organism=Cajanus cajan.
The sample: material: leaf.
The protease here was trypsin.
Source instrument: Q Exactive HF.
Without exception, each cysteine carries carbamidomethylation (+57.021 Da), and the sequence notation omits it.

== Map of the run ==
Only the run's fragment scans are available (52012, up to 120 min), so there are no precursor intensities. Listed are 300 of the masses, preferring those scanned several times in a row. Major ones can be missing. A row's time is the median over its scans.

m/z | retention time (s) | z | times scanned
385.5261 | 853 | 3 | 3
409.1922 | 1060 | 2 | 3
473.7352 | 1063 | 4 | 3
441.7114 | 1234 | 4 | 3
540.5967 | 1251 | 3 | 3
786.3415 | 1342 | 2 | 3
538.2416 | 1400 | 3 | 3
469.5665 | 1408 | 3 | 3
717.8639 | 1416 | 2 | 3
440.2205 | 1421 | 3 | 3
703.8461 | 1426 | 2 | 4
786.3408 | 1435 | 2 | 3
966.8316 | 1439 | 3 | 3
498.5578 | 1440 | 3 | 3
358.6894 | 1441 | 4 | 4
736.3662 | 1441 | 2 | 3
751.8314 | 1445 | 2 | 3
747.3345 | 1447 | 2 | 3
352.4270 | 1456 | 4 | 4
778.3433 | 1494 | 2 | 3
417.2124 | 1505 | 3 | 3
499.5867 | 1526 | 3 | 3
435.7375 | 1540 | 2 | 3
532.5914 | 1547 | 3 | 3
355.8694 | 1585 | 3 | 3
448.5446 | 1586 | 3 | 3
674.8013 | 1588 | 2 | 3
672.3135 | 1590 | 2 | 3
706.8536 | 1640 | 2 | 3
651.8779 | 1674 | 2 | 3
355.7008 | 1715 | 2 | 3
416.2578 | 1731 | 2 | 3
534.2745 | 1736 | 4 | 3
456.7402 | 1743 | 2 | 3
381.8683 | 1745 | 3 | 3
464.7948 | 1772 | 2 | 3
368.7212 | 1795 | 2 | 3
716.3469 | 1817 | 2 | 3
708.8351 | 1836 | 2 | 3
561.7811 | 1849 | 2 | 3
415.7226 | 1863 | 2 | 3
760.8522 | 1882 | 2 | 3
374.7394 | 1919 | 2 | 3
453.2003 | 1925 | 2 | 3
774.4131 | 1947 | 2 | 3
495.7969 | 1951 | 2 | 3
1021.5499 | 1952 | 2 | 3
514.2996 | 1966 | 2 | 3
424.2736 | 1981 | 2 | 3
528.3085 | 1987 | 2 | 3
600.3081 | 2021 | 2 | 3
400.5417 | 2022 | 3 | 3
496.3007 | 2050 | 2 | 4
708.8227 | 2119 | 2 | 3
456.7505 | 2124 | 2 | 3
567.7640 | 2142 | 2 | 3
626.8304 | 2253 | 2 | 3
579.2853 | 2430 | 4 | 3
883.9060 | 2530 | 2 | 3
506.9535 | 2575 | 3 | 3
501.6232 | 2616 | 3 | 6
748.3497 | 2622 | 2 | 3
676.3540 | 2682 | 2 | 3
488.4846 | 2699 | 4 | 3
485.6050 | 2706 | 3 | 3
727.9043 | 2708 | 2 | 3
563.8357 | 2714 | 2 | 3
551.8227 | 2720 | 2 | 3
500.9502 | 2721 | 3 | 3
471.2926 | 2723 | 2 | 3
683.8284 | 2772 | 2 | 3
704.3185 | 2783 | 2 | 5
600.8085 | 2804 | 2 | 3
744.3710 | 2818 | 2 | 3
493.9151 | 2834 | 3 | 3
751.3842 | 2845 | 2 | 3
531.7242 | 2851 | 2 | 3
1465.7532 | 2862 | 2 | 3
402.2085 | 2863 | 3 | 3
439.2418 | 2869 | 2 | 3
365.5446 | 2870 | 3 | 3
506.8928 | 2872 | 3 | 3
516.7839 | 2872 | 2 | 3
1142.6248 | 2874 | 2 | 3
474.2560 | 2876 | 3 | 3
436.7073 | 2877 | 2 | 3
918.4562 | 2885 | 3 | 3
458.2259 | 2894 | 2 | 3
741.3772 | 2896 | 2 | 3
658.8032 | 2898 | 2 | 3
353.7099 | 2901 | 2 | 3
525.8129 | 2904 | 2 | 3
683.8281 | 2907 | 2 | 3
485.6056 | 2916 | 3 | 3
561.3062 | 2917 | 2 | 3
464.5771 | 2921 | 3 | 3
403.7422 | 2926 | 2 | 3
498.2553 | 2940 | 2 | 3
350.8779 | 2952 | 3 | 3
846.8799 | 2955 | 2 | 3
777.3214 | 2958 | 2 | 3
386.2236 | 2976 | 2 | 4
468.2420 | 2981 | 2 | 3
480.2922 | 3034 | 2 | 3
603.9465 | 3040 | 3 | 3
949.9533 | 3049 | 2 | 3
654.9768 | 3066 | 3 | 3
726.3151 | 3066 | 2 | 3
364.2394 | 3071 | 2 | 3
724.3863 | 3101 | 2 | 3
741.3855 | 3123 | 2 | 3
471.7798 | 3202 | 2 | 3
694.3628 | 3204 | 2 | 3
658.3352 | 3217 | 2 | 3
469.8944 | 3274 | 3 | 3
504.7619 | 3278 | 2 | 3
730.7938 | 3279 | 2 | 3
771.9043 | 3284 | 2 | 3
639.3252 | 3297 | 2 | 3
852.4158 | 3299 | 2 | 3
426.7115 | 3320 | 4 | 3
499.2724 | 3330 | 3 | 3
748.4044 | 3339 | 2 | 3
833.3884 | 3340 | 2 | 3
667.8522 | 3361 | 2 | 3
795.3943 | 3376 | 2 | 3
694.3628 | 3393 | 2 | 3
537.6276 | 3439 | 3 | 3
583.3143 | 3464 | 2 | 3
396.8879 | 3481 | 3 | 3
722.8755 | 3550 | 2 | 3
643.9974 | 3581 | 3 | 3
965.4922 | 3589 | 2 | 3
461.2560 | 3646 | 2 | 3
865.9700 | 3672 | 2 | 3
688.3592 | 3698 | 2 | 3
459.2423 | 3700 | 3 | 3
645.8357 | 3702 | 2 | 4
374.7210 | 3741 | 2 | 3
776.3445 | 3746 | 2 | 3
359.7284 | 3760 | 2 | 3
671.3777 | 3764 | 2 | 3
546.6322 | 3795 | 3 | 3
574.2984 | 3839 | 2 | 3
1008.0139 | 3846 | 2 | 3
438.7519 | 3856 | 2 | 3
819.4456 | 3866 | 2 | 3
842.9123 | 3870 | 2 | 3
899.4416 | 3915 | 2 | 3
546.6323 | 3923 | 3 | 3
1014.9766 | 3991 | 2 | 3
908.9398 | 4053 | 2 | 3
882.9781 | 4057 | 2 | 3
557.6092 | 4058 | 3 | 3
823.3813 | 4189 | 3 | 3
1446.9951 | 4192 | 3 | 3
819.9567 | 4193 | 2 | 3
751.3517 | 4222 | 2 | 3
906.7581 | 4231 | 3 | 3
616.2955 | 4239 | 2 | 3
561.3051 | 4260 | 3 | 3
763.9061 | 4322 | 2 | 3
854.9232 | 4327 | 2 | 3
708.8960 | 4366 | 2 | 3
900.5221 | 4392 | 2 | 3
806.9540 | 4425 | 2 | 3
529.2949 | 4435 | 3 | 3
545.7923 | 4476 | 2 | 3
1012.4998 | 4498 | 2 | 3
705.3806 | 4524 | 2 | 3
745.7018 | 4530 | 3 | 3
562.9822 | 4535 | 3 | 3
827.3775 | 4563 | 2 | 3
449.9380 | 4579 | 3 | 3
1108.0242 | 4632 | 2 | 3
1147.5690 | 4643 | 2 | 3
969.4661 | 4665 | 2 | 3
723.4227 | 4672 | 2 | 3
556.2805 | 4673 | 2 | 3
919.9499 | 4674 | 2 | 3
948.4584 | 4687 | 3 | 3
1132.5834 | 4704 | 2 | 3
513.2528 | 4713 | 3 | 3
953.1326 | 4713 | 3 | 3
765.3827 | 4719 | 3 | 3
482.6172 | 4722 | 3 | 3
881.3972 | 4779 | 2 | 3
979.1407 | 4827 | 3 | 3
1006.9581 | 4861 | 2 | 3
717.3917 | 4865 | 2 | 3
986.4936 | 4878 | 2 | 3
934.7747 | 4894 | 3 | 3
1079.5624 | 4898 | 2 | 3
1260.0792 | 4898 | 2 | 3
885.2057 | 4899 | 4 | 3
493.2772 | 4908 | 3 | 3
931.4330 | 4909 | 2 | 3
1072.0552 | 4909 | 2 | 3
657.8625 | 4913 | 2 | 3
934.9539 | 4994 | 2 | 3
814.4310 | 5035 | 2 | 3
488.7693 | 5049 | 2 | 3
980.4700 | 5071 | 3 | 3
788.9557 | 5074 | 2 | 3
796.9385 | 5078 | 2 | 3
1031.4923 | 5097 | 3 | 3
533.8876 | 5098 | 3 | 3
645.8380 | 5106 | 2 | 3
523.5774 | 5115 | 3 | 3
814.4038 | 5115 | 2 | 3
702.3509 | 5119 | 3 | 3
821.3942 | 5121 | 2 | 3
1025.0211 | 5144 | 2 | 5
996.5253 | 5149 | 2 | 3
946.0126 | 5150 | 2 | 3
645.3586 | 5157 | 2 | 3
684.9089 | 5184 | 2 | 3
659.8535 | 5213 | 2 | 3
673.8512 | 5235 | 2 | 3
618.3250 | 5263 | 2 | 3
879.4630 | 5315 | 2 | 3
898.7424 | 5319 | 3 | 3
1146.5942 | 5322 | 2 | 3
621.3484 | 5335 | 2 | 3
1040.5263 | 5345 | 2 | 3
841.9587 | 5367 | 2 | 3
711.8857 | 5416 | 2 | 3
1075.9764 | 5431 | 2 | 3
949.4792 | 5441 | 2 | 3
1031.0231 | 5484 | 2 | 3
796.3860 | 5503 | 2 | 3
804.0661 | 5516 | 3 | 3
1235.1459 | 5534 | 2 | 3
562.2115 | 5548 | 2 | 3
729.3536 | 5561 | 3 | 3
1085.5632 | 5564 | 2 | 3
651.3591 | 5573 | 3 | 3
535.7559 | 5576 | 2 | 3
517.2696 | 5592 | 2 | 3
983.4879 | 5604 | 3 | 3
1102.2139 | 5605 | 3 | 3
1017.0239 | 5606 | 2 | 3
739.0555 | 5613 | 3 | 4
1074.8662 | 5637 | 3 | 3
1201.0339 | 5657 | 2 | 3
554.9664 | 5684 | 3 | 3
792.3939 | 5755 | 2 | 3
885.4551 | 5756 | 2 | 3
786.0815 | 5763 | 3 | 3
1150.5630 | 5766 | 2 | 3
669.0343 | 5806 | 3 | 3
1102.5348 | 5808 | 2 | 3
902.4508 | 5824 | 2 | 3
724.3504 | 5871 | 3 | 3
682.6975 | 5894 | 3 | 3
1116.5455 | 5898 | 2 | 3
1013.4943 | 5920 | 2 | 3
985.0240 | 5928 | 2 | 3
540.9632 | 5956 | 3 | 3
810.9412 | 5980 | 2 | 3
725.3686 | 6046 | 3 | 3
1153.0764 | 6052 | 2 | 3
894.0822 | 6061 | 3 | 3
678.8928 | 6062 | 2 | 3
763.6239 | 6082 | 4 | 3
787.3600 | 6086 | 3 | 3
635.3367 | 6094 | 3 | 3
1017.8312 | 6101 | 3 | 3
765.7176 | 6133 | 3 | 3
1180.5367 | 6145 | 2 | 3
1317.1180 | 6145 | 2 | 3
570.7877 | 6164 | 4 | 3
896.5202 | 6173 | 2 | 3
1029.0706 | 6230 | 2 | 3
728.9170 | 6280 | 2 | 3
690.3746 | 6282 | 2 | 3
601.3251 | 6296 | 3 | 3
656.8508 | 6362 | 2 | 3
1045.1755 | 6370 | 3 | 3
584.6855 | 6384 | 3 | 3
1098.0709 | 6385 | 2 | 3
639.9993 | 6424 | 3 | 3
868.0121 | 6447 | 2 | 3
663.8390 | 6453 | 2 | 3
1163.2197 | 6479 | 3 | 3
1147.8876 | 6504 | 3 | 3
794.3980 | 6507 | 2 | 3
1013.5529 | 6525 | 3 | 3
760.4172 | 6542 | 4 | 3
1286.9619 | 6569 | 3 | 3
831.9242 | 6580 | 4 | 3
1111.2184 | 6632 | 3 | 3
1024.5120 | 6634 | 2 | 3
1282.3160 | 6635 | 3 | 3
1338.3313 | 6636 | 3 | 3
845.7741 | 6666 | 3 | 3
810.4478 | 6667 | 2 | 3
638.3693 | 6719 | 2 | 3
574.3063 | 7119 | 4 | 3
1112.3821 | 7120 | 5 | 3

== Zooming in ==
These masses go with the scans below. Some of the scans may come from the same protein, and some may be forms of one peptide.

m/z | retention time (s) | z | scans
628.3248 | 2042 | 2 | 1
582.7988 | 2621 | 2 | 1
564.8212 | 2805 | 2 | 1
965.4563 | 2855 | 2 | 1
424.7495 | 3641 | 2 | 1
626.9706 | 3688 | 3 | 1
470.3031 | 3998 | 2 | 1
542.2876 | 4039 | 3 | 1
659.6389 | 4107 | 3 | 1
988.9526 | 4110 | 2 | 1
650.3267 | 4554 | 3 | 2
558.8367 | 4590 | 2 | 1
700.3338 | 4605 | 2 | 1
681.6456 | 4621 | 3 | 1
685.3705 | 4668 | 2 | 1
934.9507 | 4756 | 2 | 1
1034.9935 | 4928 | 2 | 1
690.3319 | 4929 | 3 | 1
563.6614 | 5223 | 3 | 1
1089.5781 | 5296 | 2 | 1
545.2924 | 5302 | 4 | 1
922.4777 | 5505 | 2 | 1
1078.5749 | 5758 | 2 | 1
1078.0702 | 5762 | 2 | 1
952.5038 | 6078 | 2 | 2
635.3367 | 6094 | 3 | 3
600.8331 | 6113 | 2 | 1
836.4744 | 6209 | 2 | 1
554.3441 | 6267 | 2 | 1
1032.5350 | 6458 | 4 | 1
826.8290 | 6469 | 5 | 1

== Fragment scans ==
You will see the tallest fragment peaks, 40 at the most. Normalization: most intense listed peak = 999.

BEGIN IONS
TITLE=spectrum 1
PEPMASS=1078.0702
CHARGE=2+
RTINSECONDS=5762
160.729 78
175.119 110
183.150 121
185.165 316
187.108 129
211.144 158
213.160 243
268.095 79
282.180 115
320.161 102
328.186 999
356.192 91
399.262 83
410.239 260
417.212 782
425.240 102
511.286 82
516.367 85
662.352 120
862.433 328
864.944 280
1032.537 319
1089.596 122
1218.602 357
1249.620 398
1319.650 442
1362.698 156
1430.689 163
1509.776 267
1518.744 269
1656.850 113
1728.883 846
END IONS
Labelled peaks: [(662.352, "y5"), (862.433, "y7 +AE"), (1032.537, "y9 +GI"), (1218.602, "y11 +GE"), (1319.650, "y12 +T"), (1518.744, "y14 +AQ"), (1728.883, "y16 +PL"), (864.944, "y16++"), (213.160, "b2 +IV"), (328.186, "b3 +D"), (1430.689, "y13-NH3"), (185.165, "a2"), (183.150, "int(PL-CO)"), (211.144, "int(PL)"), (282.180, "int(PLA)"), (410.239, "int(PLAQ)"), (425.240, "int(DVPL)"), (511.286, "int(PLAQT)")]
Interpretation: IVDVPLAQTGEGIAECELLK - strong
From: Dihydrolipoamide acetyltransferase component of pyruvate dehydrogenase complex (KK1_004409, A0A151STN0)

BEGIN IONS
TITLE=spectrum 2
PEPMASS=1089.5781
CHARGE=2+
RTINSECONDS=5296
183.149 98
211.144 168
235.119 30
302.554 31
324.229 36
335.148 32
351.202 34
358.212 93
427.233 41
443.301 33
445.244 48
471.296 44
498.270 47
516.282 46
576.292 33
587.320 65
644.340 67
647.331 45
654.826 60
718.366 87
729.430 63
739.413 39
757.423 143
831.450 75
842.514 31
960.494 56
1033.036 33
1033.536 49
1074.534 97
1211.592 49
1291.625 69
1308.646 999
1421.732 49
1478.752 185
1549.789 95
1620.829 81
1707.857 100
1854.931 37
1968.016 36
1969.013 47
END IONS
Labelled peaks: [(335.148, "y2 +CR"), (576.292, "y4 +QI"), (647.331, "y5 +A"), (718.366, "y6 +A"), (831.450, "y7 +I"), (960.494, "y8 +E"), (1074.534, "y9 +N"), (1211.592, "y10 +H"), (1308.646, "y11 +P"), (654.826, "y11++"), (1421.732, "y12 +L"), (1478.752, "y13 +G"), (1549.789, "y14 +A"), (1620.829, "y15 +A"), (1707.857, "y16 +S"), (1854.931, "y17 +F"), (1968.016, "y18 +L"), (1033.036, "y19++ +P"), (211.144, "b2 +IP"), (324.229, "b3 +L"), (471.296, "b4 +F"), (757.423, "b8"), (1291.625, "y11-NH3"), (739.413, "b8-H2O"), (183.149, "a2"), (443.301, "a4"), (729.430, "a8"), (235.119, "int(PH)"), (358.212, "int(PLF)"), (445.244, "int(PLFS)"), (516.282, "int(PLFSA)"), (587.320, "int(PLFSAA)"), (1033.536, "y19++ M+1"), (1969.013, "y18 M+1")]
Interpretation: IPLFSAAGLPHNEIAAQICR - very strong
From: Vacuolar proton pump subunit B (KK1_008385, A0A151TQ69)

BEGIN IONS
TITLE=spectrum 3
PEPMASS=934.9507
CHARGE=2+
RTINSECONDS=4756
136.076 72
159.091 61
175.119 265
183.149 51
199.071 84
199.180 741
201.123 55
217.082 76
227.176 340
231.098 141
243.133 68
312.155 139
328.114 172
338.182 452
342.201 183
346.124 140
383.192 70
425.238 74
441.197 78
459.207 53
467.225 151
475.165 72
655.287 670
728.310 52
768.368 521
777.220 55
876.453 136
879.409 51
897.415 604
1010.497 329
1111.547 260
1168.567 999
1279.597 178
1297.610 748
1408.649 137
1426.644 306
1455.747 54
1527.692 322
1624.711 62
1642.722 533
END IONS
Labelled peaks: [(175.119, "y1 +R"), (338.182, "y2 +Y"), (467.225, "y3 +E"), (655.287, "y5 +GM"), (768.368, "y6 +I"), (897.415, "y7 +E"), (1010.497, "y8 +L"), (1111.547, "y9 +T"), (1168.567, "y10 +G"), (1297.610, "y11 +E"), (1426.644, "y12 +E"), (1527.692, "y13 +T"), (1642.722, "y14 +D"), (227.176, "b2 +II"), (342.201, "b3 +D"), (879.409, "y7-H2O"), (1279.597, "y11-H2O"), (1408.649, "y12-H2O"), (1624.711, "y14-H2O"), (425.238, "b4-H2O"), (199.180, "a2"), (199.071, "int(DT-H2O)"), (217.082, "int(DT)"), (231.098, "int(TE)"), (243.133, "int(LE)"), (328.114, "int(DTE-H2O)"), (346.124, "int(DTE)"), (459.207, "int(IDTE)"), (475.165, "int(DTEE)"), (136.076, "immonium Y")]
Interpretation: IIDTEEGTLEIGMEYR - very strong
From: Vacuolar proton pump subunit B (KK1_008385, A0A151TQ69)

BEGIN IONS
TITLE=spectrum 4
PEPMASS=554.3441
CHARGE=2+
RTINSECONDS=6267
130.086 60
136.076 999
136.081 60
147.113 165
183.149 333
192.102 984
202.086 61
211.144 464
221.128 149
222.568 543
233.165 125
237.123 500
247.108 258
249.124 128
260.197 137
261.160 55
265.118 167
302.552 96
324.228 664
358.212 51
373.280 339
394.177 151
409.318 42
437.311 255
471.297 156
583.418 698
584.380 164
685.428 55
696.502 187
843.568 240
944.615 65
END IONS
Labelled peaks: [(147.113, "y1 +K"), (260.197, "y2 +I"), (373.280, "y3 +L"), (583.418, "y5 +PI"), (696.502, "y6 +L"), (843.568, "y7 +F"), (944.615, "y8 +T"), (265.118, "b2 +YT"), (130.086, "y1-NH3"), (247.108, "b2-H2O"), (394.177, "b3-H2O"), (237.123, "a2"), (183.149, "int(LP-CO)"), (211.144, "int(LP)"), (221.128, "int(TF-CO)"), (233.165, "int(FL-CO)"), (249.124, "int(TF)"), (261.160, "int(FL)"), (324.228, "int(LPI)"), (358.212, "int(FLP)"), (437.311, "int(LPIL)"), (471.297, "int(FLPI)"), (136.076, "immonium Y")]
Interpretation: YTFLPILIK - very strong
From: Dihydrolipoamide acetyltransferase component of pyruvate dehydrogenase complex (KK1_004409, A0A151STN0)

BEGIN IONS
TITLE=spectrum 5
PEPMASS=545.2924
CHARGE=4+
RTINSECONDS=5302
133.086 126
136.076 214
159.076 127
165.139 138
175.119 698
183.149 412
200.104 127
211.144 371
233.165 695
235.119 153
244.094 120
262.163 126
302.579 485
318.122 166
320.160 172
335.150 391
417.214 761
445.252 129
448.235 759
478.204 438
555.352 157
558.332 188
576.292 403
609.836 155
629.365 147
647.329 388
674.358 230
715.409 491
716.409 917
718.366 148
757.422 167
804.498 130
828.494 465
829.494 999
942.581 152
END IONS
Same neutral mass as scan 2, at another charge and at about the same time. Shared peaks include that scan's b2, b8, y2, y4, y5 and y6.
Labelled peaks: [(175.119, "y1 +R"), (335.150, "y2 +C"), (448.235, "y3 +I"), (576.292, "y4 +Q"), (647.329, "y5 +A"), (718.366, "y6 +A"), (211.144, "b2 +IP"), (558.332, "b5 +LFS"), (629.365, "b6 +A"), (757.422, "b8 +AG"), (609.836, "b12++"), (674.358, "b13++ +E"), (318.122, "y2-NH3"), (183.149, "a2"), (200.104, "int(AAG)"), (478.204, "int(PHNE)")]
Interpretation: IPLFSAAGLPHNEIAAQICR - very strong
From: Vacuolar proton pump subunit B (KK1_008385, A0A151TQ69)

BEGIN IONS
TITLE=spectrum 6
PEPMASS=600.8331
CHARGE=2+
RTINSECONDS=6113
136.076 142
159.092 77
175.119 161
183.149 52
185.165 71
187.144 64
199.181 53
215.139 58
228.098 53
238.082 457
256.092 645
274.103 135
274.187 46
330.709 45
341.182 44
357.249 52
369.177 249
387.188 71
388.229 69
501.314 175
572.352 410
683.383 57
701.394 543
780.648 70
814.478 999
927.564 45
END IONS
Labelled peaks: [(175.119, "y1 +R"), (274.187, "y2 +V"), (388.229, "y3 +N"), (501.314, "y4 +L"), (572.352, "y5 +A"), (701.394, "y6 +E"), (814.478, "y7 +L"), (927.564, "y8 +I"), (274.103, "b3 +(ac)-GSS"), (387.188, "b4 +I"), (683.383, "y6-H2O"), (256.092, "b3-H2O"), (369.177, "b4-H2O")]
Interpretation: (ac)-GSSILEALNVR - very strong
From: Sigma factor sigB regulation protein rsbQ (KK1_029635, A0A151S1E4)

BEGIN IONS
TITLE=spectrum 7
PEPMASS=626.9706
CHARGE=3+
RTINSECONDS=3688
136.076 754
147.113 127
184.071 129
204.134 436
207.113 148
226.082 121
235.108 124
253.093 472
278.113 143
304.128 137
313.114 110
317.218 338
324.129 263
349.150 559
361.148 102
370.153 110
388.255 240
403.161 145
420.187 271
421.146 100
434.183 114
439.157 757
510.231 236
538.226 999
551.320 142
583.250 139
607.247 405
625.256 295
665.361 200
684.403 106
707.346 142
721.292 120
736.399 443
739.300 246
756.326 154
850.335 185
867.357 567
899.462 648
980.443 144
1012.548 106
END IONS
Labelled peaks: [(147.113, "y1 +K"), (204.134, "y2 +G"), (317.218, "y3 +I"), (388.255, "y4 +A"), (551.320, "y5 +Y"), (665.361, "y6 +N"), (736.399, "y7 +A"), (899.462, "y8 +Y"), (1012.548, "y9 +L"), (253.093, "b2 +DH"), (324.129, "b3 +A"), (439.157, "b4 +D"), (538.226, "b5 +V"), (625.256, "b6 +S"), (739.300, "b7 +N"), (370.153, "b7++"), (867.357, "b8 +Q"), (434.183, "b8++"), (980.443, "b9 +L"), (421.146, "b4-H2O"), (607.247, "b6-H2O"), (304.128, "b6-H2O++"), (721.292, "b7-H2O"), (361.148, "b7-H2O++"), (850.335, "b8-NH3"), (510.231, "a5"), (207.113, "int(YA-CO)"), (235.108, "int(YA)"), (278.113, "int(NY)"), (349.150, "int(YAN)"), (420.187, "int(ANYA)"), (136.076, "immonium Y")]
Interpretation: DHADVSNQLYANYAIGK - very strong
From: Vacuolar proton pump subunit B (KK1_008385, A0A151TQ69)

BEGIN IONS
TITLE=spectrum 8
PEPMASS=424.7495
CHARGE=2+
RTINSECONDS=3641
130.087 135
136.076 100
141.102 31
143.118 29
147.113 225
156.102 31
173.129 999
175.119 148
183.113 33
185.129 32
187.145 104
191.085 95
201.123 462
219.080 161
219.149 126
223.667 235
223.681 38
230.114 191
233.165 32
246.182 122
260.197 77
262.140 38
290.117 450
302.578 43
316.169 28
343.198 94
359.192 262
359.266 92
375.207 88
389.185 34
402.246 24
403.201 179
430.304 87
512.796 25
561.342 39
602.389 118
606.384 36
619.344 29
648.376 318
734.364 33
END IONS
Labelled peaks: [(147.113, "y1 +K"), (246.182, "y2 +V"), (359.266, "y3 +L"), (430.304, "y4 +A"), (561.342, "y5 +M"), (648.376, "y6 +S"), (201.123, "b2 +SL"), (130.087, "y1-NH3"), (183.113, "b2-H2O"), (173.129, "a2"), (185.129, "int(AL)"), (191.085, "int(SM-CO)"), (219.080, "int(SM)"), (290.117, "int(SMA)"), (316.169, "int(MAL)"), (403.201, "int(LSMA)")]
Interpretation: SLSMALVK - strong
From: Dihydrolipoamide acetyltransferase component of pyruvate dehydrogenase complex (KK1_004409, A0A151STN0)

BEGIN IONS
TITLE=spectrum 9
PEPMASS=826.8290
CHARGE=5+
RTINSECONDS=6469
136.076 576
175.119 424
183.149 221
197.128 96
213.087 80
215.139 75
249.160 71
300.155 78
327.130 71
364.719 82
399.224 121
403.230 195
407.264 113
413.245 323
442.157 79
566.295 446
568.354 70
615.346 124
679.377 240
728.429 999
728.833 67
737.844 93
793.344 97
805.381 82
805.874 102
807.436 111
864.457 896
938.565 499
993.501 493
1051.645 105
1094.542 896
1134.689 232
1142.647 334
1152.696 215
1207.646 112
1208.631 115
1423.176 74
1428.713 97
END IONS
Labelled peaks: [(175.119, "y1 +R"), (403.230, "y3 +ID"), (566.295, "y4 +Y"), (679.377, "y5 +I"), (807.436, "y6 +Q"), (864.457, "y7 +G"), (993.501, "y8 +E"), (1094.542, "y9 +T"), (615.346, "b6"), (728.429, "b7 +I"), (364.719, "b7++"), (413.245, "b8++ +P"), (938.565, "b9 +I"), (1051.645, "b10 +L"), (1152.696, "b11 +T"), (1134.689, "b11-H2O"), (197.128, "int(IT-H2O)"), (213.087, "int(PD)"), (215.139, "int(IT)"), (327.130, "int(PND)"), (442.157, "int(PNDD)"), (136.076, "immonium Y")]
Interpretation: KGSITQIPILTMPNDDITHPTPDLTGYITEGQIYIDR as its M+3 isotope - strong
From: Vacuolar proton pump subunit B (KK1_008385, A0A151TQ69)

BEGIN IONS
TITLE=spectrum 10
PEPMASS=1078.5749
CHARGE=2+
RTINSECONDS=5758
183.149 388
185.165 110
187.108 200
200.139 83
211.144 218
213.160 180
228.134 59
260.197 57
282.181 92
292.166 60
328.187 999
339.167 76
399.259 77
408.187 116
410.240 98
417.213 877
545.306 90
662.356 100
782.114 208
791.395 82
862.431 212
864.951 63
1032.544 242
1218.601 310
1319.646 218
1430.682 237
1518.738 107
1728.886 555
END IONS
Labelled peaks: [(260.197, "y2 +LK"), (662.356, "y5 +CEL"), (791.395, "y6 +E"), (862.431, "y7 +A"), (1032.544, "y9 +GI"), (1218.601, "y11 +GE"), (1319.646, "y12 +T"), (1518.738, "y14 +AQ"), (1728.886, "y16 +PL"), (864.951, "y16++"), (213.160, "b2 +IV"), (328.187, "b3 +D"), (1430.682, "y13-NH3"), (185.165, "a2"), (183.149, "int(PL-CO)"), (211.144, "int(PL)"), (282.181, "int(PLA)"), (410.240, "int(PLAQ)")]
Interpretation: IVDVPLAQTGEGIAECELLK as its M+1 isotope - very strong
From: Dihydrolipoamide acetyltransferase component of pyruvate dehydrogenase complex (KK1_004409, A0A151STN0)

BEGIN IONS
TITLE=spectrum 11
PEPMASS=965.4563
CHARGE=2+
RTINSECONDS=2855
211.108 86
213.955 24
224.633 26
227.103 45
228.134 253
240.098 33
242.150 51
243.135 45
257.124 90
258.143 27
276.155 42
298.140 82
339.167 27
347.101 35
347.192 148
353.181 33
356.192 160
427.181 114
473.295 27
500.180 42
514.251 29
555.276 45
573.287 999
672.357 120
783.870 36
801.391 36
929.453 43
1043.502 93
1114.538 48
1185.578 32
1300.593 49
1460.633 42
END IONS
Labelled peaks: none
Interpretation: not identified

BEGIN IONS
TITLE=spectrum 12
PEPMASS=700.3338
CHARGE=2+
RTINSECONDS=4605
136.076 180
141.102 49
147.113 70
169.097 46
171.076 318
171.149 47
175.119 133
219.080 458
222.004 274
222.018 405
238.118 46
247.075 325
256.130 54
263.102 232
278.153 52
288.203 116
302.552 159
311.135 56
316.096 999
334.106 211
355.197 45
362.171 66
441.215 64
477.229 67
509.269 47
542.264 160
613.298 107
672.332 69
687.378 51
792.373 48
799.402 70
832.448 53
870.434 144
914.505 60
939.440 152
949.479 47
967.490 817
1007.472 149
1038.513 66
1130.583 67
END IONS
Labelled peaks: [(147.113, "y1 +K"), (278.153, "y2 +M"), (441.215, "y3 +Y"), (542.264, "y4 +T"), (613.298, "y5 +A"), (799.402, "y7 +SV"), (870.434, "y8 +A"), (967.490, "y9 +P"), (247.075, "b2 +DM"), (334.106, "b3 +S"), (949.479, "y9-H2O"), (316.096, "b3-H2O"), (219.080, "a2"), (141.102, "int(PA-CO)"), (169.097, "int(PA)"), (238.118, "int(PAS-H2O)"), (256.130, "int(PAS)"), (355.197, "int(SVPA)"), (136.076, "immonium Y")]
Interpretation: DMSVPASVATYMK - very strong
From: Sigma factor sigB regulation protein rsbQ (KK1_029635, A0A151S1E4)

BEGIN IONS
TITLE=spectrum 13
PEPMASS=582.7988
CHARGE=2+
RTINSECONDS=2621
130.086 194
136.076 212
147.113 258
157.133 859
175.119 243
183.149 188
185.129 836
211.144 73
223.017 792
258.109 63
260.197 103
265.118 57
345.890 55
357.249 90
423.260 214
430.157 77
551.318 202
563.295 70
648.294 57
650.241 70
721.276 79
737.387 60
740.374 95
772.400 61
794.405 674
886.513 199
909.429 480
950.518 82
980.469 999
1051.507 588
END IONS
Labelled peaks: [(147.113, "y1 +K"), (260.197, "y2 +L"), (423.260, "y3 +Y"), (551.318, "y4 +Q"), (737.387, "y6 +GE"), (794.405, "y7 +G"), (909.429, "y8 +D"), (980.469, "y9 +A"), (1051.507, "y10 +A"), (185.129, "b2 +IA"), (130.086, "y1-NH3"), (157.133, "a2"), (258.109, "int(EQ)"), (136.076, "immonium Y")]
Interpretation: IAADGGEQYLK - very strong
From: CREG-like beta-barrel domain-containing protein (KK1_034145, A0A151RP72)

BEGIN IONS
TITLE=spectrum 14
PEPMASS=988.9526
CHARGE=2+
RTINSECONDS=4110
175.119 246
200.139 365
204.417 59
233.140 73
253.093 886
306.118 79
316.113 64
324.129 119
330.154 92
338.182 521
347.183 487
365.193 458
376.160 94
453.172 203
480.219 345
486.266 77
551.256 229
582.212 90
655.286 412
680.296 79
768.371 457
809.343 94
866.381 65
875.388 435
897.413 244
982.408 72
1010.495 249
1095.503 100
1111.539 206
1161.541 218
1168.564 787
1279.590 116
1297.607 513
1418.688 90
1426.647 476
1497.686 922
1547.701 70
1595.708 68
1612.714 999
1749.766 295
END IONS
Labelled peaks: [(175.119, "y1 +R"), (338.182, "y2 +Y"), (655.286, "y5 +GME"), (768.371, "y6 +I"), (897.413, "y7 +E"), (1010.495, "y8 +L"), (1111.539, "y9 +T"), (1168.564, "y10 +G"), (1297.607, "y11 +E"), (1426.647, "y12 +E"), (1497.686, "y13 +A"), (1612.714, "y14 +D"), (1749.766, "y15 +H"), (875.388, "y15++"), (365.193, "b3 +NIH"), (480.219, "b4 +D"), (551.256, "b5 +A"), (680.296, "b6 +E"), (809.343, "b7 +E"), (1279.590, "y11-H2O"), (347.183, "b3-H2O"), (200.139, "a2"), (253.093, "int(HD)"), (316.113, "int(DAE)"), (324.129, "int(HDA)"), (453.172, "int(HDAE)")]
Interpretation: NIHDAEEGTLEIGMEYR - very strong
From: a variant or close relative of Vacuolar proton pump subunit B (KK1_008385, A0A151TQ69)

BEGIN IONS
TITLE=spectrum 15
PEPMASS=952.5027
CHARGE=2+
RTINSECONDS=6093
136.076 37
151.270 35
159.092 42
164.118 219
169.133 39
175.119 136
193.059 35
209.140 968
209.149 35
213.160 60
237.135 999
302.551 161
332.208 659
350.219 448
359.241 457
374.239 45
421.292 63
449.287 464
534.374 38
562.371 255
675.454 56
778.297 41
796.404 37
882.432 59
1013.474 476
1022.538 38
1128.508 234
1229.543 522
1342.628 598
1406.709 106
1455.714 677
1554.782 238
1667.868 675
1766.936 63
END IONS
Labelled peaks: [(175.119, "y1 +R"), (359.241, "y3 +AL"), (882.432, "y8"), (1013.474, "y9 +M"), (1128.508, "y10 +D"), (1229.543, "y11 +T"), (1342.628, "y12 +L"), (1455.714, "y13 +I"), (1554.782, "y14 +V"), (1667.868, "y15 +L"), (1766.936, "y16 +V"), (237.135, "b2 +HV"), (350.219, "b3 +L"), (449.287, "b4 +V"), (562.371, "b5 +I"), (675.454, "b6 +L"), (332.208, "b3-H2O"), (209.140, "a2"), (421.292, "a4"), (534.374, "a5"), (213.160, "int(VL)"), (136.076, "immonium Y")]
Interpretation: HVLVILTDMSSYADALR - very strong
From: Vacuolar proton pump subunit B (KK1_008385, A0A151TQ69)

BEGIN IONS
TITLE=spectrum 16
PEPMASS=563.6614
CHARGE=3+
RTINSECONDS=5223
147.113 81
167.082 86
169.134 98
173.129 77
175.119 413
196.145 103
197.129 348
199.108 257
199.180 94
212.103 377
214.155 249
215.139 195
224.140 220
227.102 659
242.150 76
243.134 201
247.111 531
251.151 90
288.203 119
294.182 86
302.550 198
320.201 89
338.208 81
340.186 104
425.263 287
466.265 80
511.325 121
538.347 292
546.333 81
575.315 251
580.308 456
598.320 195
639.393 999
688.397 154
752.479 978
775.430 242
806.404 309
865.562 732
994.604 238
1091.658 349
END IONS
Labelled peaks: [(175.119, "y1 +R"), (288.203, "y2 +L"), (425.263, "y3 +H"), (538.347, "y4 +L"), (639.393, "y5 +T"), (320.201, "y5++"), (752.479, "y6 +L"), (865.562, "y7 +L"), (994.604, "y8 +E"), (1091.658, "y9 +P"), (546.333, "y9++"), (242.150, "b2 +QL"), (598.320, "b5 +IEN"), (224.140, "b2-H2O"), (338.208, "b3-NH3"), (466.265, "b4-H2O"), (580.308, "b5-H2O"), (806.404, "b7-H2O"), (214.155, "a2"), (197.129, "int(LT-H2O)"), (199.108, "int(PE-CO)"), (212.103, "int(NP)"), (215.139, "int(LT)"), (227.102, "int(PE)"), (243.134, "int(IE)"), (251.151, "int(LH)"), (340.186, "int(PEL)")]
Interpretation: QLIENPELLTLHLR - very strong
From: Dihydrolipoamide acetyltransferase component of pyruvate dehydrogenase complex (KK1_004409, A0A151STN0)

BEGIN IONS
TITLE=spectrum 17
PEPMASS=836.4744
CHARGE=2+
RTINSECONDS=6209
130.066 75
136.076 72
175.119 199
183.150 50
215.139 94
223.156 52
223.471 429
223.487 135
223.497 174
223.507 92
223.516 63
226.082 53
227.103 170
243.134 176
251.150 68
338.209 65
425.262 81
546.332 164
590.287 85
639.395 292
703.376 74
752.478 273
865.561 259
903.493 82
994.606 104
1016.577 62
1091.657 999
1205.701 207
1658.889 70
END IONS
Relative to scan 16, the neutral mass is about 17.03 Da lighter. Recurring here: that scan's y1, y3, y5, y6, y7, y8, y9 and y9++.
Labelled peaks: [(175.119, "y1 +R"), (425.262, "y3 +HL"), (639.395, "y5 +TL"), (752.478, "y6 +L"), (865.561, "y7 +L"), (994.606, "y8 +E"), (1091.657, "y9 +P"), (546.332, "y9++"), (1205.701, "y10 +N"), (338.209, "b3 +(pyro)-QLI"), (215.139, "int(LT)"), (223.156, "int(LH-CO)"), (227.103, "int(PE)"), (243.134, "int(IE)"), (251.150, "int(LH)")]
Interpretation: (pyro)-QLIENPELLTLHLR - very strong
From: Dihydrolipoamide acetyltransferase component of pyruvate dehydrogenase complex (KK1_004409, A0A151STN0)

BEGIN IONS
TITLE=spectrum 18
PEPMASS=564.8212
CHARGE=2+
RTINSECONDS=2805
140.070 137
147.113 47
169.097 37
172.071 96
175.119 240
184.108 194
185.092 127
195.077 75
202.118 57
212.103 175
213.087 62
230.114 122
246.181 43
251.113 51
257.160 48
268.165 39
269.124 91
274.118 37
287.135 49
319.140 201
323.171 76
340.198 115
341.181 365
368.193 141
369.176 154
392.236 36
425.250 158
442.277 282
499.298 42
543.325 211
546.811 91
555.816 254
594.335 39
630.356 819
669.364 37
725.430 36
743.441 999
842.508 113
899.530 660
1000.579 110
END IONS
Labelled peaks: [(175.119, "y1 +R"), (442.277, "y4 +PAV"), (543.325, "y5 +T"), (630.356, "y6 +S"), (743.441, "y7 +L"), (842.508, "y8 +V"), (899.530, "y9 +G"), (1000.579, "y10 +T"), (230.114, "b2 +QT"), (287.135, "b3 +G"), (257.160, "y2-NH3"), (425.250, "y4-NH3"), (725.430, "y7-H2O"), (212.103, "b2-H2O"), (213.087, "b2-NH3"), (269.124, "b3-H2O"), (368.193, "b4-H2O"), (369.176, "b4-NH3"), (202.118, "a2"), (555.816, "precursor-H2O++"), (169.097, "int(PA)"), (268.165, "int(PAV)")]
Interpretation: QTGVLSTPAVR - very strong
From: Dihydrolipoamide acetyltransferase component of pyruvate dehydrogenase complex (KK1_004409, A0A151STN0)

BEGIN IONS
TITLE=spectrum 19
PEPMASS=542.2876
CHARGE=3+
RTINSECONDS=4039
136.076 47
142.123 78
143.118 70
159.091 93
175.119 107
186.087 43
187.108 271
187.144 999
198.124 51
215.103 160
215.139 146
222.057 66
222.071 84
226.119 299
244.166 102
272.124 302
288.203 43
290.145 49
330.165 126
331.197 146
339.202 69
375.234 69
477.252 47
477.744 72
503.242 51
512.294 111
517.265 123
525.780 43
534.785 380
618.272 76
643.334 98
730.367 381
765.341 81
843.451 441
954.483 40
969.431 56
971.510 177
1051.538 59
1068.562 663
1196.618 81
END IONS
Labelled peaks: none
Interpretation: unassigned

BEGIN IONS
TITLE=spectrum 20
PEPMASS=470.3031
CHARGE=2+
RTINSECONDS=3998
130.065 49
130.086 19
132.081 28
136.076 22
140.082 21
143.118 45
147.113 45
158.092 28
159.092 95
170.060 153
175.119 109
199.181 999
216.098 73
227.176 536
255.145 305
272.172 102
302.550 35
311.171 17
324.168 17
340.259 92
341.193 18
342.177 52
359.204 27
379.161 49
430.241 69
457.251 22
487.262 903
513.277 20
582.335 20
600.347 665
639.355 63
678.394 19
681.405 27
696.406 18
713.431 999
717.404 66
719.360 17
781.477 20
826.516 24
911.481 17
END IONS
Labelled peaks: [(175.119, "y1 +R"), (272.172, "y2 +P"), (359.204, "y3 +S"), (430.241, "y4 +A"), (487.262, "y5 +G"), (600.347, "y6 +I"), (713.431, "y7 +L"), (826.516, "y8 +I"), (227.176, "b2 +LI"), (340.259, "b3 +L"), (158.092, "y1-NH3"), (255.145, "y2-NH3"), (341.193, "y3-H2O"), (342.177, "y3-NH3"), (582.335, "y6-H2O"), (696.406, "y7-NH3"), (199.181, "a2"), (216.098, "int(GAS)")]
Interpretation: LILIGASPR - very strong
From: Sigma factor sigB regulation protein rsbQ (KK1_029635, A0A151S1E4)

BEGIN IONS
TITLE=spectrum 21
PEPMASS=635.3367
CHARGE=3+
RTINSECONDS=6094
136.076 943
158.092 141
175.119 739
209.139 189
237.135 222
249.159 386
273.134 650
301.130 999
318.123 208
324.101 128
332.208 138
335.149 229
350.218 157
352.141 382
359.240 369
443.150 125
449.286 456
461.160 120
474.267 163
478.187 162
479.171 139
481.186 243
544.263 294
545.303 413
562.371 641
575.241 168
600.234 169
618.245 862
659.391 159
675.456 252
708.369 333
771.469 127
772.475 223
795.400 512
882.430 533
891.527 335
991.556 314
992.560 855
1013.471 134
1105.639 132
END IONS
Same neutral mass as scan 15, in a different charge state and at about the same time. Recurring here: scan 15's b3, b4, b5, b6, y1, y3, y8 and y9.
Labelled peaks: [(175.119, "y1 +R"), (359.240, "y3 +AL"), (474.267, "y4 +D"), (545.303, "y5 +A"), (708.369, "y6 +Y"), (795.400, "y7 +S"), (882.430, "y8 +S"), (1013.471, "y9 +M"), (237.135, "b2 +HV"), (350.218, "b3 +L"), (449.286, "b4 +V"), (562.371, "b5 +I"), (675.456, "b6 +L"), (891.527, "b8 +TD"), (158.092, "y1-NH3"), (332.208, "b3-H2O"), (209.139, "a2"), (136.076, "immonium Y")]
Interpretation: HVLVILTDMSSYADALR - very strong
From: Vacuolar proton pump subunit B (KK1_008385, A0A151TQ69)

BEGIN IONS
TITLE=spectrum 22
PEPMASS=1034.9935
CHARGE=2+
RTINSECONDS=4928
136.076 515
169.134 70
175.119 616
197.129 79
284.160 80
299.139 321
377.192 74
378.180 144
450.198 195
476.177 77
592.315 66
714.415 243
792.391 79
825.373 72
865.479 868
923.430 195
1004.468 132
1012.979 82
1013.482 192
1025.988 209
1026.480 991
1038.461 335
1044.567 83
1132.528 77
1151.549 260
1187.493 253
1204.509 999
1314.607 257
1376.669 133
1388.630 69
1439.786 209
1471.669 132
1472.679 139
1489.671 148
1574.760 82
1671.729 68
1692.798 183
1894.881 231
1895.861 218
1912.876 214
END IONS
Labelled peaks: [(175.119, "y1 +R"), (865.479, "y7"), (1692.798, "y14"), (1912.876, "y16 +GY"), (377.192, "b3 +RGY"), (825.373, "b7"), (1204.509, "b10 +YTD"), (1388.630, "b12 +LA"), (1489.671, "b13 +T"), (1894.881, "b16 +IYE"), (450.198, "y3-NH3"), (1895.861, "y16-NH3"), (1187.493, "b10-NH3"), (1471.669, "b13-H2O"), (1025.988, "precursor-H2O++"), (1026.480, "precursor-NH3++"), (136.076, "immonium Y"), (1472.679, "b13-H2O M+1")]
Interpretation: RGYPGYMYTDLATIYER - strong
From: Vacuolar proton pump subunit B (KK1_008385, A0A151TQ69)

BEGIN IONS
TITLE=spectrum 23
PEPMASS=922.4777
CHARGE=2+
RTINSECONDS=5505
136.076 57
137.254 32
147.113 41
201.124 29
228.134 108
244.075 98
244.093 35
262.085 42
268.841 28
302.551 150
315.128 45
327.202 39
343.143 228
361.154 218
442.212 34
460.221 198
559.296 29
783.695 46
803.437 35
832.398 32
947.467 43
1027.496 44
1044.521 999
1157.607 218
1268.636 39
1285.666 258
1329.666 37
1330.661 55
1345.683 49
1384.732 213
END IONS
Labelled peaks: [(947.467, "y9"), (1044.521, "y10 +P"), (1157.607, "y11 +I"), (1285.666, "y12 +Q"), (1384.732, "y13 +V"), (262.085, "b2 +CT"), (361.154, "b3 +V"), (460.221, "b4 +V"), (559.296, "b5 +V"), (1027.496, "y10-NH3"), (1268.636, "y12-NH3"), (244.075, "b2-H2O"), (343.143, "b3-H2O"), (442.212, "b4-H2O"), (201.124, "int(TV)"), (228.134, "int(VQ)"), (327.202, "int(VVQ)")]
Interpretation: CTVVVQIPGWSGLSNAR - strong
From: CREG-like beta-barrel domain-containing protein (KK1_034145, A0A151RP72)

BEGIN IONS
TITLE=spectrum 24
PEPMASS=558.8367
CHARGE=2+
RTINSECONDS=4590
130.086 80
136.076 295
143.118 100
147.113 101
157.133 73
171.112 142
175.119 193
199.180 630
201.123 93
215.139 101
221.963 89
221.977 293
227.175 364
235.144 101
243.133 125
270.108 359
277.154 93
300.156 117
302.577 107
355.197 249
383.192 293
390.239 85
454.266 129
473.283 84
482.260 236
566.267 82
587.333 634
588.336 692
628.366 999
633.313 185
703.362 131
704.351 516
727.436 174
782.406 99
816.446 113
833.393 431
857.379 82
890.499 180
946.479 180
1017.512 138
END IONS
Labelled peaks: [(147.113, "y1 +K"), (628.366, "y6"), (727.436, "y7 +V"), (890.499, "y8 +Y"), (227.175, "b2 +IL"), (390.239, "b3 +Y"), (130.086, "y1-NH3"), (199.180, "a2"), (270.108, "int(PGD)"), (383.192, "int(PGDI)"), (482.260, "int(PGDIV)"), (136.076, "immonium Y")]
Interpretation: ILYVPGDIVK - moderate
From: Dihydrolipoamide acetyltransferase component of pyruvate dehydrogenase complex (KK1_004409, A0A151STN0), if the peptide is right

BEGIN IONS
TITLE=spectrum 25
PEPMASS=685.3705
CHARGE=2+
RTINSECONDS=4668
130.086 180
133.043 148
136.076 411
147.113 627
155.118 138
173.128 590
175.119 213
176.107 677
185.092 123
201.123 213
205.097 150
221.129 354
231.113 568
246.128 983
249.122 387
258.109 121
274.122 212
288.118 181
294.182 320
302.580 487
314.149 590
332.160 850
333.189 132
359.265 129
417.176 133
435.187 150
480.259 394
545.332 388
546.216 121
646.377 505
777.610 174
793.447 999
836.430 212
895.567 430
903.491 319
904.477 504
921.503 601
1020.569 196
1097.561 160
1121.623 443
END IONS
Labelled peaks: [(147.113, "y1 +K"), (359.265, "y3 +VL"), (545.332, "y5 +GE"), (646.377, "y6 +T"), (793.447, "y7 +F"), (921.503, "y8 +Q"), (1020.569, "y9 +V"), (1121.623, "y10 +T"), (249.122, "b2 +FT"), (130.086, "y1-NH3"), (903.491, "y8-H2O"), (904.477, "y8-NH3"), (231.113, "b2-H2O"), (332.160, "b3-H2O"), (221.129, "a2"), (173.128, "int(TV-CO)"), (201.123, "int(TV)"), (288.118, "int(TGE)"), (435.187, "int(FTGE)")]
Interpretation: FTTVQFTGEVLK - very strong
From: Vacuolar proton pump subunit B (KK1_008385, A0A151TQ69)

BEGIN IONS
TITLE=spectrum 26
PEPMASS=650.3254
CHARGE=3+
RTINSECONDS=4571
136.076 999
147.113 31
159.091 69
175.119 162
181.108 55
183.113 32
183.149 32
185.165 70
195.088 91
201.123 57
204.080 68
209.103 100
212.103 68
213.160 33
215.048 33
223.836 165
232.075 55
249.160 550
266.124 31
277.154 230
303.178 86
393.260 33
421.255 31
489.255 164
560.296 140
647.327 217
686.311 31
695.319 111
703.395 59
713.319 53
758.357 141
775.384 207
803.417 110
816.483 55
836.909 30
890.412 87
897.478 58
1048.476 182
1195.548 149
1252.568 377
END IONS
Labelled peaks: [(175.119, "y1 +R"), (303.178, "y2 +Q"), (489.255, "y3 +W"), (560.296, "y4 +A"), (647.327, "y5 +S"), (775.384, "y6 +Q"), (890.412, "y7 +D"), (1048.476, "y9 +GT"), (1195.548, "y10 +F"), (1252.568, "y11 +G"), (695.319, "y12++ +H"), (836.909, "y15++ +VLA"), (277.154, "b2 +YL"), (758.357, "y6-NH3"), (686.311, "y12-H2O++"), (249.160, "a2"), (181.108, "int(AH-CO)"), (185.165, "int(LV-CO)"), (195.088, "int(HG)"), (209.103, "int(AH)"), (213.160, "int(LV)"), (266.124, "int(AHG)"), (421.255, "int(VLAH)"), (136.076, "immonium Y"), (159.091, "immonium W")]
Interpretation: YLVLAHGFGTDQSAWQR - very strong
From: Sigma factor sigB regulation protein rsbQ (KK1_029635, A0A151S1E4)

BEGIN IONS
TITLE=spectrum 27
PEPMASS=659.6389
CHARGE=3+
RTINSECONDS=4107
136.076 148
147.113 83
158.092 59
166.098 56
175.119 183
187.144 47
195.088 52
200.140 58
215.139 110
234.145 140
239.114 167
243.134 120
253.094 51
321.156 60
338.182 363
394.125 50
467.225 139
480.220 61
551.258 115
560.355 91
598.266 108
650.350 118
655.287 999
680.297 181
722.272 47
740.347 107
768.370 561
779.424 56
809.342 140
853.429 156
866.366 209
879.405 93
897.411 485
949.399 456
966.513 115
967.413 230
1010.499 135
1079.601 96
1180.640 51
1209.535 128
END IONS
Same neutral mass as scan 14, in a different charge state and at about the same time. Shared peaks include that scan's b6, b7, y1, y2, y5, y6, y7 and y8.
Labelled peaks: [(175.119, "y1 +R"), (338.182, "y2 +Y"), (467.225, "y3 +E"), (598.266, "y4 +M"), (655.287, "y5 +G"), (768.370, "y6 +I"), (897.411, "y7 +E"), (1010.499, "y8 +L"), (480.220, "b4"), (551.258, "b5 +A"), (680.297, "b6 +E"), (809.342, "b7 +E"), (866.366, "b8 +G"), (967.413, "b9 +T"), (1209.535, "b11 +LE"), (158.092, "y1-NH3"), (321.156, "y2-NH3"), (879.405, "y7-H2O"), (740.347, "y13-H2O++"), (949.399, "b9-H2O"), (200.140, "a2"), (187.144, "int(TL-CO)"), (215.139, "int(TL)"), (243.134, "int(LE)"), (253.094, "int(HD)"), (136.076, "immonium Y")]
Interpretation: NIHDAEEGTLEIGMEYR - very strong
From: a variant or close relative of Vacuolar proton pump subunit B (KK1_008385, A0A151TQ69)

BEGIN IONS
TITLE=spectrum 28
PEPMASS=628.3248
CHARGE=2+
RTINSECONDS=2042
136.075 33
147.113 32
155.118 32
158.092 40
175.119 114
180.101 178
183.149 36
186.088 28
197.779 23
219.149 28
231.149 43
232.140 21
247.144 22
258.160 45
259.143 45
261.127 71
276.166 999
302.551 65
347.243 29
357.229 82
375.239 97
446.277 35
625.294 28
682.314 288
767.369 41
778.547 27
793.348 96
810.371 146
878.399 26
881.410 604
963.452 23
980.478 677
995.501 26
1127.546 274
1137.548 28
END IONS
Labelled peaks: [(175.119, "y1 +R"), (625.294, "y5"), (682.314, "y6 +G"), (810.371, "y7 +Q"), (881.410, "y8 +A"), (1127.546, "y10 +FV"), (276.166, "b2 +KF"), (375.239, "b3 +V"), (446.277, "b4 +A"), (980.478, "b9"), (158.092, "y1-NH3"), (793.348, "y7-NH3"), (258.160, "b2-H2O"), (259.143, "b2-NH3"), (357.229, "b3-H2O"), (963.452, "b9-NH3"), (347.243, "a3"), (186.088, "int(QG)"), (219.149, "int(FV-CO)"), (247.144, "int(FV)"), (136.075, "immonium Y")]
Interpretation: KFVAQGAYDTR - very strong
From: Vacuolar proton pump subunit B (KK1_008385, A0A151TQ69)

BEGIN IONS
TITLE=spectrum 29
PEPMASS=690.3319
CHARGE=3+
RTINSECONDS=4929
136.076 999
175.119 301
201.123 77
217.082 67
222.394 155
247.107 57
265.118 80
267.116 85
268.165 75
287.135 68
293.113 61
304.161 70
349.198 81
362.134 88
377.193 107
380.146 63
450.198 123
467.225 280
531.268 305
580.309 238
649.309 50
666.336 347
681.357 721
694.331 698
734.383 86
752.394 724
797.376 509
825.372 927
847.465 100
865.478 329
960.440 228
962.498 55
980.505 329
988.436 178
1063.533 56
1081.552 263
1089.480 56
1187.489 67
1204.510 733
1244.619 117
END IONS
Same neutral mass as scan 22, at another charge and at about the same time. The peaks in common include that scan's b3, b7, b10, y1 and y7.
Labelled peaks: [(175.119, "y1 +R"), (304.161, "y2 +E"), (467.225, "y3 +Y"), (580.309, "y4 +I"), (681.357, "y5 +T"), (752.394, "y6 +A"), (865.478, "y7 +L"), (980.505, "y8 +D"), (1081.552, "y9 +T"), (1244.619, "y10 +Y"), (377.193, "b3 +RGY"), (531.268, "b5 +PG"), (694.331, "b6 +Y"), (825.372, "b7 +M"), (988.436, "b8 +Y"), (1089.480, "b9 +T"), (1204.510, "b10 +D"), (287.135, "y2-NH3"), (450.198, "y3-NH3"), (734.383, "y6-H2O"), (847.465, "y7-H2O"), (962.498, "y8-H2O"), (1063.533, "y9-H2O"), (1187.489, "b10-NH3"), (349.198, "a3"), (666.336, "a6"), (797.376, "a7"), (960.440, "a8"), (217.082, "int(TD)"), (247.107, "int(YT-H2O)"), (265.118, "int(YT)"), (293.113, "int(YE)"), (362.134, "int(YTD-H2O)"), (380.146, "int(YTD)"), (136.076, "immonium Y")]
Interpretation: RGYPGYMYTDLATIYER - very strong
From: Vacuolar proton pump subunit B (KK1_008385, A0A151TQ69)

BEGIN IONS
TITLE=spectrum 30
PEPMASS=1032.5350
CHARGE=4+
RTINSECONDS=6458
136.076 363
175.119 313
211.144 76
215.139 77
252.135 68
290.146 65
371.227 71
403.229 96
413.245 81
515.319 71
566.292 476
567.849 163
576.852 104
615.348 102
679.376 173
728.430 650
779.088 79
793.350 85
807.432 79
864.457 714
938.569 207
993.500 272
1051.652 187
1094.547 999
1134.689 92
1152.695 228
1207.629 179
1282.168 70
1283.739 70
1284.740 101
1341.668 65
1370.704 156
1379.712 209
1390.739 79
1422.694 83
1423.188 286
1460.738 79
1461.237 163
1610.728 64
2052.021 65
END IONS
Labelled peaks: [(175.119, "y1 +R"), (290.146, "y2 +D"), (403.229, "y3 +I"), (566.292, "y4 +Y"), (679.376, "y5 +I"), (807.432, "y6 +Q"), (864.457, "y7 +G"), (993.500, "y8 +E"), (1094.547, "y9 +T"), (1207.629, "y10 +I"), (1370.704, "y11 +Y"), (2052.021, "y18"), (1422.694, "y25++"), (615.348, "b6"), (728.430, "b7 +I"), (413.245, "b8++ +P"), (938.569, "b9 +I"), (1051.652, "b10 +L"), (1152.695, "b11 +T"), (576.852, "b11++"), (1283.739, "b12 +M"), (1460.738, "b27++"), (1134.689, "b11-H2O"), (567.849, "b11-H2O++"), (211.144, "int(IP)"), (215.139, "int(IT)"), (136.076, "immonium Y"), (1284.740, "b12 M+1"), (1461.237, "b27++ M+1")]
Interpretation: KGSITQIPILTMPNDDITHPTPDLTGYITEGQIYIDR - very strong
From: Vacuolar proton pump subunit B (KK1_008385, A0A151TQ69)

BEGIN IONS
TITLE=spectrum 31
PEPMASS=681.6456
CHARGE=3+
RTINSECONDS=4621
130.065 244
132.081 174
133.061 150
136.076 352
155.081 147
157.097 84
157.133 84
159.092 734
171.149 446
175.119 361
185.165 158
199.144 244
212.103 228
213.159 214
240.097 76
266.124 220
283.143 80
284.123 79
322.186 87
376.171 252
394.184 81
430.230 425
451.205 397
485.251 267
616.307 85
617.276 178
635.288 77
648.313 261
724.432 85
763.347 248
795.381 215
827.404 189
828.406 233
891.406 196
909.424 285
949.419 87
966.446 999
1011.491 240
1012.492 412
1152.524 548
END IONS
Labelled peaks: [(175.119, "y1 +R"), (322.186, "y2 +F"), (485.251, "y3 +Y"), (648.313, "y4 +Y"), (795.381, "y5 +F"), (909.424, "y6 +N"), (966.446, "y7 +G"), (1152.524, "y8 +W"), (266.124, "b2 +HQ"), (394.184, "b3 +Q"), (451.205, "b4 +G"), (635.288, "b6 +PS"), (763.347, "b7 +Q"), (891.406, "b8 +Q"), (949.419, "y7-NH3"), (376.171, "b3-H2O"), (617.276, "b6-H2O"), (155.081, "int(GP)"), (136.076, "immonium Y"), (159.092, "immonium W")]
Interpretation: HQQGPSQQWGNFYYFR - very strong
From: CREG-like beta-barrel domain-containing protein (KK1_034145, A0A151RP72)
Probable co-eluting peptide: VVATSSISAITPSPNWPADK [z=3] - b2 199.144, y4 430.230, y5 616.307, y7 827.404, y9 1011.491

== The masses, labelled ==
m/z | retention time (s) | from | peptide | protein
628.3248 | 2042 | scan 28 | KFVAQGAYDTR | Vacuolar proton pump subunit B (A0A151TQ69)
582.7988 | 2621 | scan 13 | IAADGGEQYLK | CREG-like beta-barrel domain-containing protein (A0A151RP72)
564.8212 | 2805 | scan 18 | QTGVLSTPAVR | Dihydrolipoamide acetyltransferase component of pyruvate dehydrogenase complex (A0A151STN0)
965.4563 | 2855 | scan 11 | unknown | -
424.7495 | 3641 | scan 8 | SLSMALVK | Dihydrolipoamide acetyltransferase component of pyruvate dehydrogenase complex (A0A151STN0)
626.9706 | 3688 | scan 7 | DHADVSNQLYANYAIGK | Vacuolar proton pump subunit B (A0A151TQ69)
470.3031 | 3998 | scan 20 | LILIGASPR | Sigma factor sigB regulation protein rsbQ (A0A151S1E4)
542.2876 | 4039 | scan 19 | unknown | -
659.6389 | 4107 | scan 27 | NIHDAEEGTLEIGMEYR | a variant or close relative of Vacuolar proton pump subunit B (A0A151TQ69)
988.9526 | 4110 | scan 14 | NIHDAEEGTLEIGMEYR | a variant or close relative of Vacuolar proton pump subunit B (A0A151TQ69)
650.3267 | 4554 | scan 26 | YLVLAHGFGTDQSAWQR | Sigma factor sigB regulation protein rsbQ (A0A151S1E4)
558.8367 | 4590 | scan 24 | ILYVPGDIVK (uncertain) | Dihydrolipoamide acetyltransferase component of pyruvate dehydrogenase complex (A0A151STN0), if the peptide is right
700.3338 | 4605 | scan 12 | DMSVPASVATYMK | Sigma factor sigB regulation protein rsbQ (A0A151S1E4)
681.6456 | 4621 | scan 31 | HQQGPSQQWGNFYYFR | CREG-like beta-barrel domain-containing protein (A0A151RP72)
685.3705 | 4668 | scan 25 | FTTVQFTGEVLK | Vacuolar proton pump subunit B (A0A151TQ69)
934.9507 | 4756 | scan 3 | IIDTEEGTLEIGMEYR | Vacuolar proton pump subunit B (A0A151TQ69)
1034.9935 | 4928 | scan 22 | RGYPGYMYTDLATIYER | Vacuolar proton pump subunit B (A0A151TQ69)
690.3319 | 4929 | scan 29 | RGYPGYMYTDLATIYER | Vacuolar proton pump subunit B (A0A151TQ69)
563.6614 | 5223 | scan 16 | QLIENPELLTLHLR | Dihydrolipoamide acetyltransferase component of pyruvate dehydrogenase complex (A0A151STN0)
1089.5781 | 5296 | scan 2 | IPLFSAAGLPHNEIAAQICR | Vacuolar proton pump subunit B (A0A151TQ69)
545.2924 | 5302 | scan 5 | IPLFSAAGLPHNEIAAQICR | Vacuolar proton pump subunit B (A0A151TQ69)
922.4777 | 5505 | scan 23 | CTVVVQIPGWSGLSNAR | CREG-like beta-barrel domain-containing protein (A0A151RP72)
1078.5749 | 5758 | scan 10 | IVDVPLAQTGEGIAECELLK as its M+1 isotope | Dihydrolipoamide acetyltransferase component of pyruvate dehydrogenase complex (A0A151STN0)
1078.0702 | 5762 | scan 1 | IVDVPLAQTGEGIAECELLK | Dihydrolipoamide acetyltransferase component of pyruvate dehydrogenase complex (A0A151STN0)
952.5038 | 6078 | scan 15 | HVLVILTDMSSYADALR | Vacuolar proton pump subunit B (A0A151TQ69)
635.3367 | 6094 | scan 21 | HVLVILTDMSSYADALR | Vacuolar proton pump subunit B (A0A151TQ69)
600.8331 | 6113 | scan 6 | (ac)-GSSILEALNVR | Sigma factor sigB regulation protein rsbQ (A0A151S1E4)
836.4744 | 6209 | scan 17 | (pyro)-QLIENPELLTLHLR | Dihydrolipoamide acetyltransferase component of pyruvate dehydrogenase complex (A0A151STN0)
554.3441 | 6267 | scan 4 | YTFLPILIK | Dihydrolipoamide acetyltransferase component of pyruvate dehydrogenase complex (A0A151STN0)
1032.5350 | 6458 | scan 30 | KGSITQIPILTMPNDDITHPTPDLTGYITEGQIYIDR | Vacuolar proton pump subunit B (A0A151TQ69)
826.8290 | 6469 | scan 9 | KGSITQIPILTMPNDDITHPTPDLTGYITEGQIYIDR as its M+3 isotope | Vacuolar proton pump subunit B (A0A151TQ69)

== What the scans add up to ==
- Scans 1, 4, 8, 10, 16, 17 and 18: 5 peptides of Dihydrolipoamide acetyltransferase component of pyruvate dehydrogenase complex (KK1_004409, A0A151STN0). These scans cover residues 18-37, 119-129, 255-271 and 419-432 of its 432 residues. Scan 24 may belong here too.
- Scans 2, 3, 5, 7, 9, 14, 15, 21, 22, 25, 27, 28, 29 and 30: 9 peptides of Vacuolar proton pump subunit B (KK1_008385, A0A151TQ69) or of its close relatives.
- Scans 6, 12, 20 and 26: 4 peptides of Sigma factor sigB regulation protein rsbQ (KK1_029635, A0A151S1E4). These scans cover residues 2-12, 20-36, 116-124 and 217-229 of its 266 residues.
- Scans 13, 23 and 31: 3 peptides of CREG-like beta-barrel domain-containing protein (KK1_034145, A0A151RP72). These scans cover residues 196-212, 238-253 and 285-295 of its 375 residues.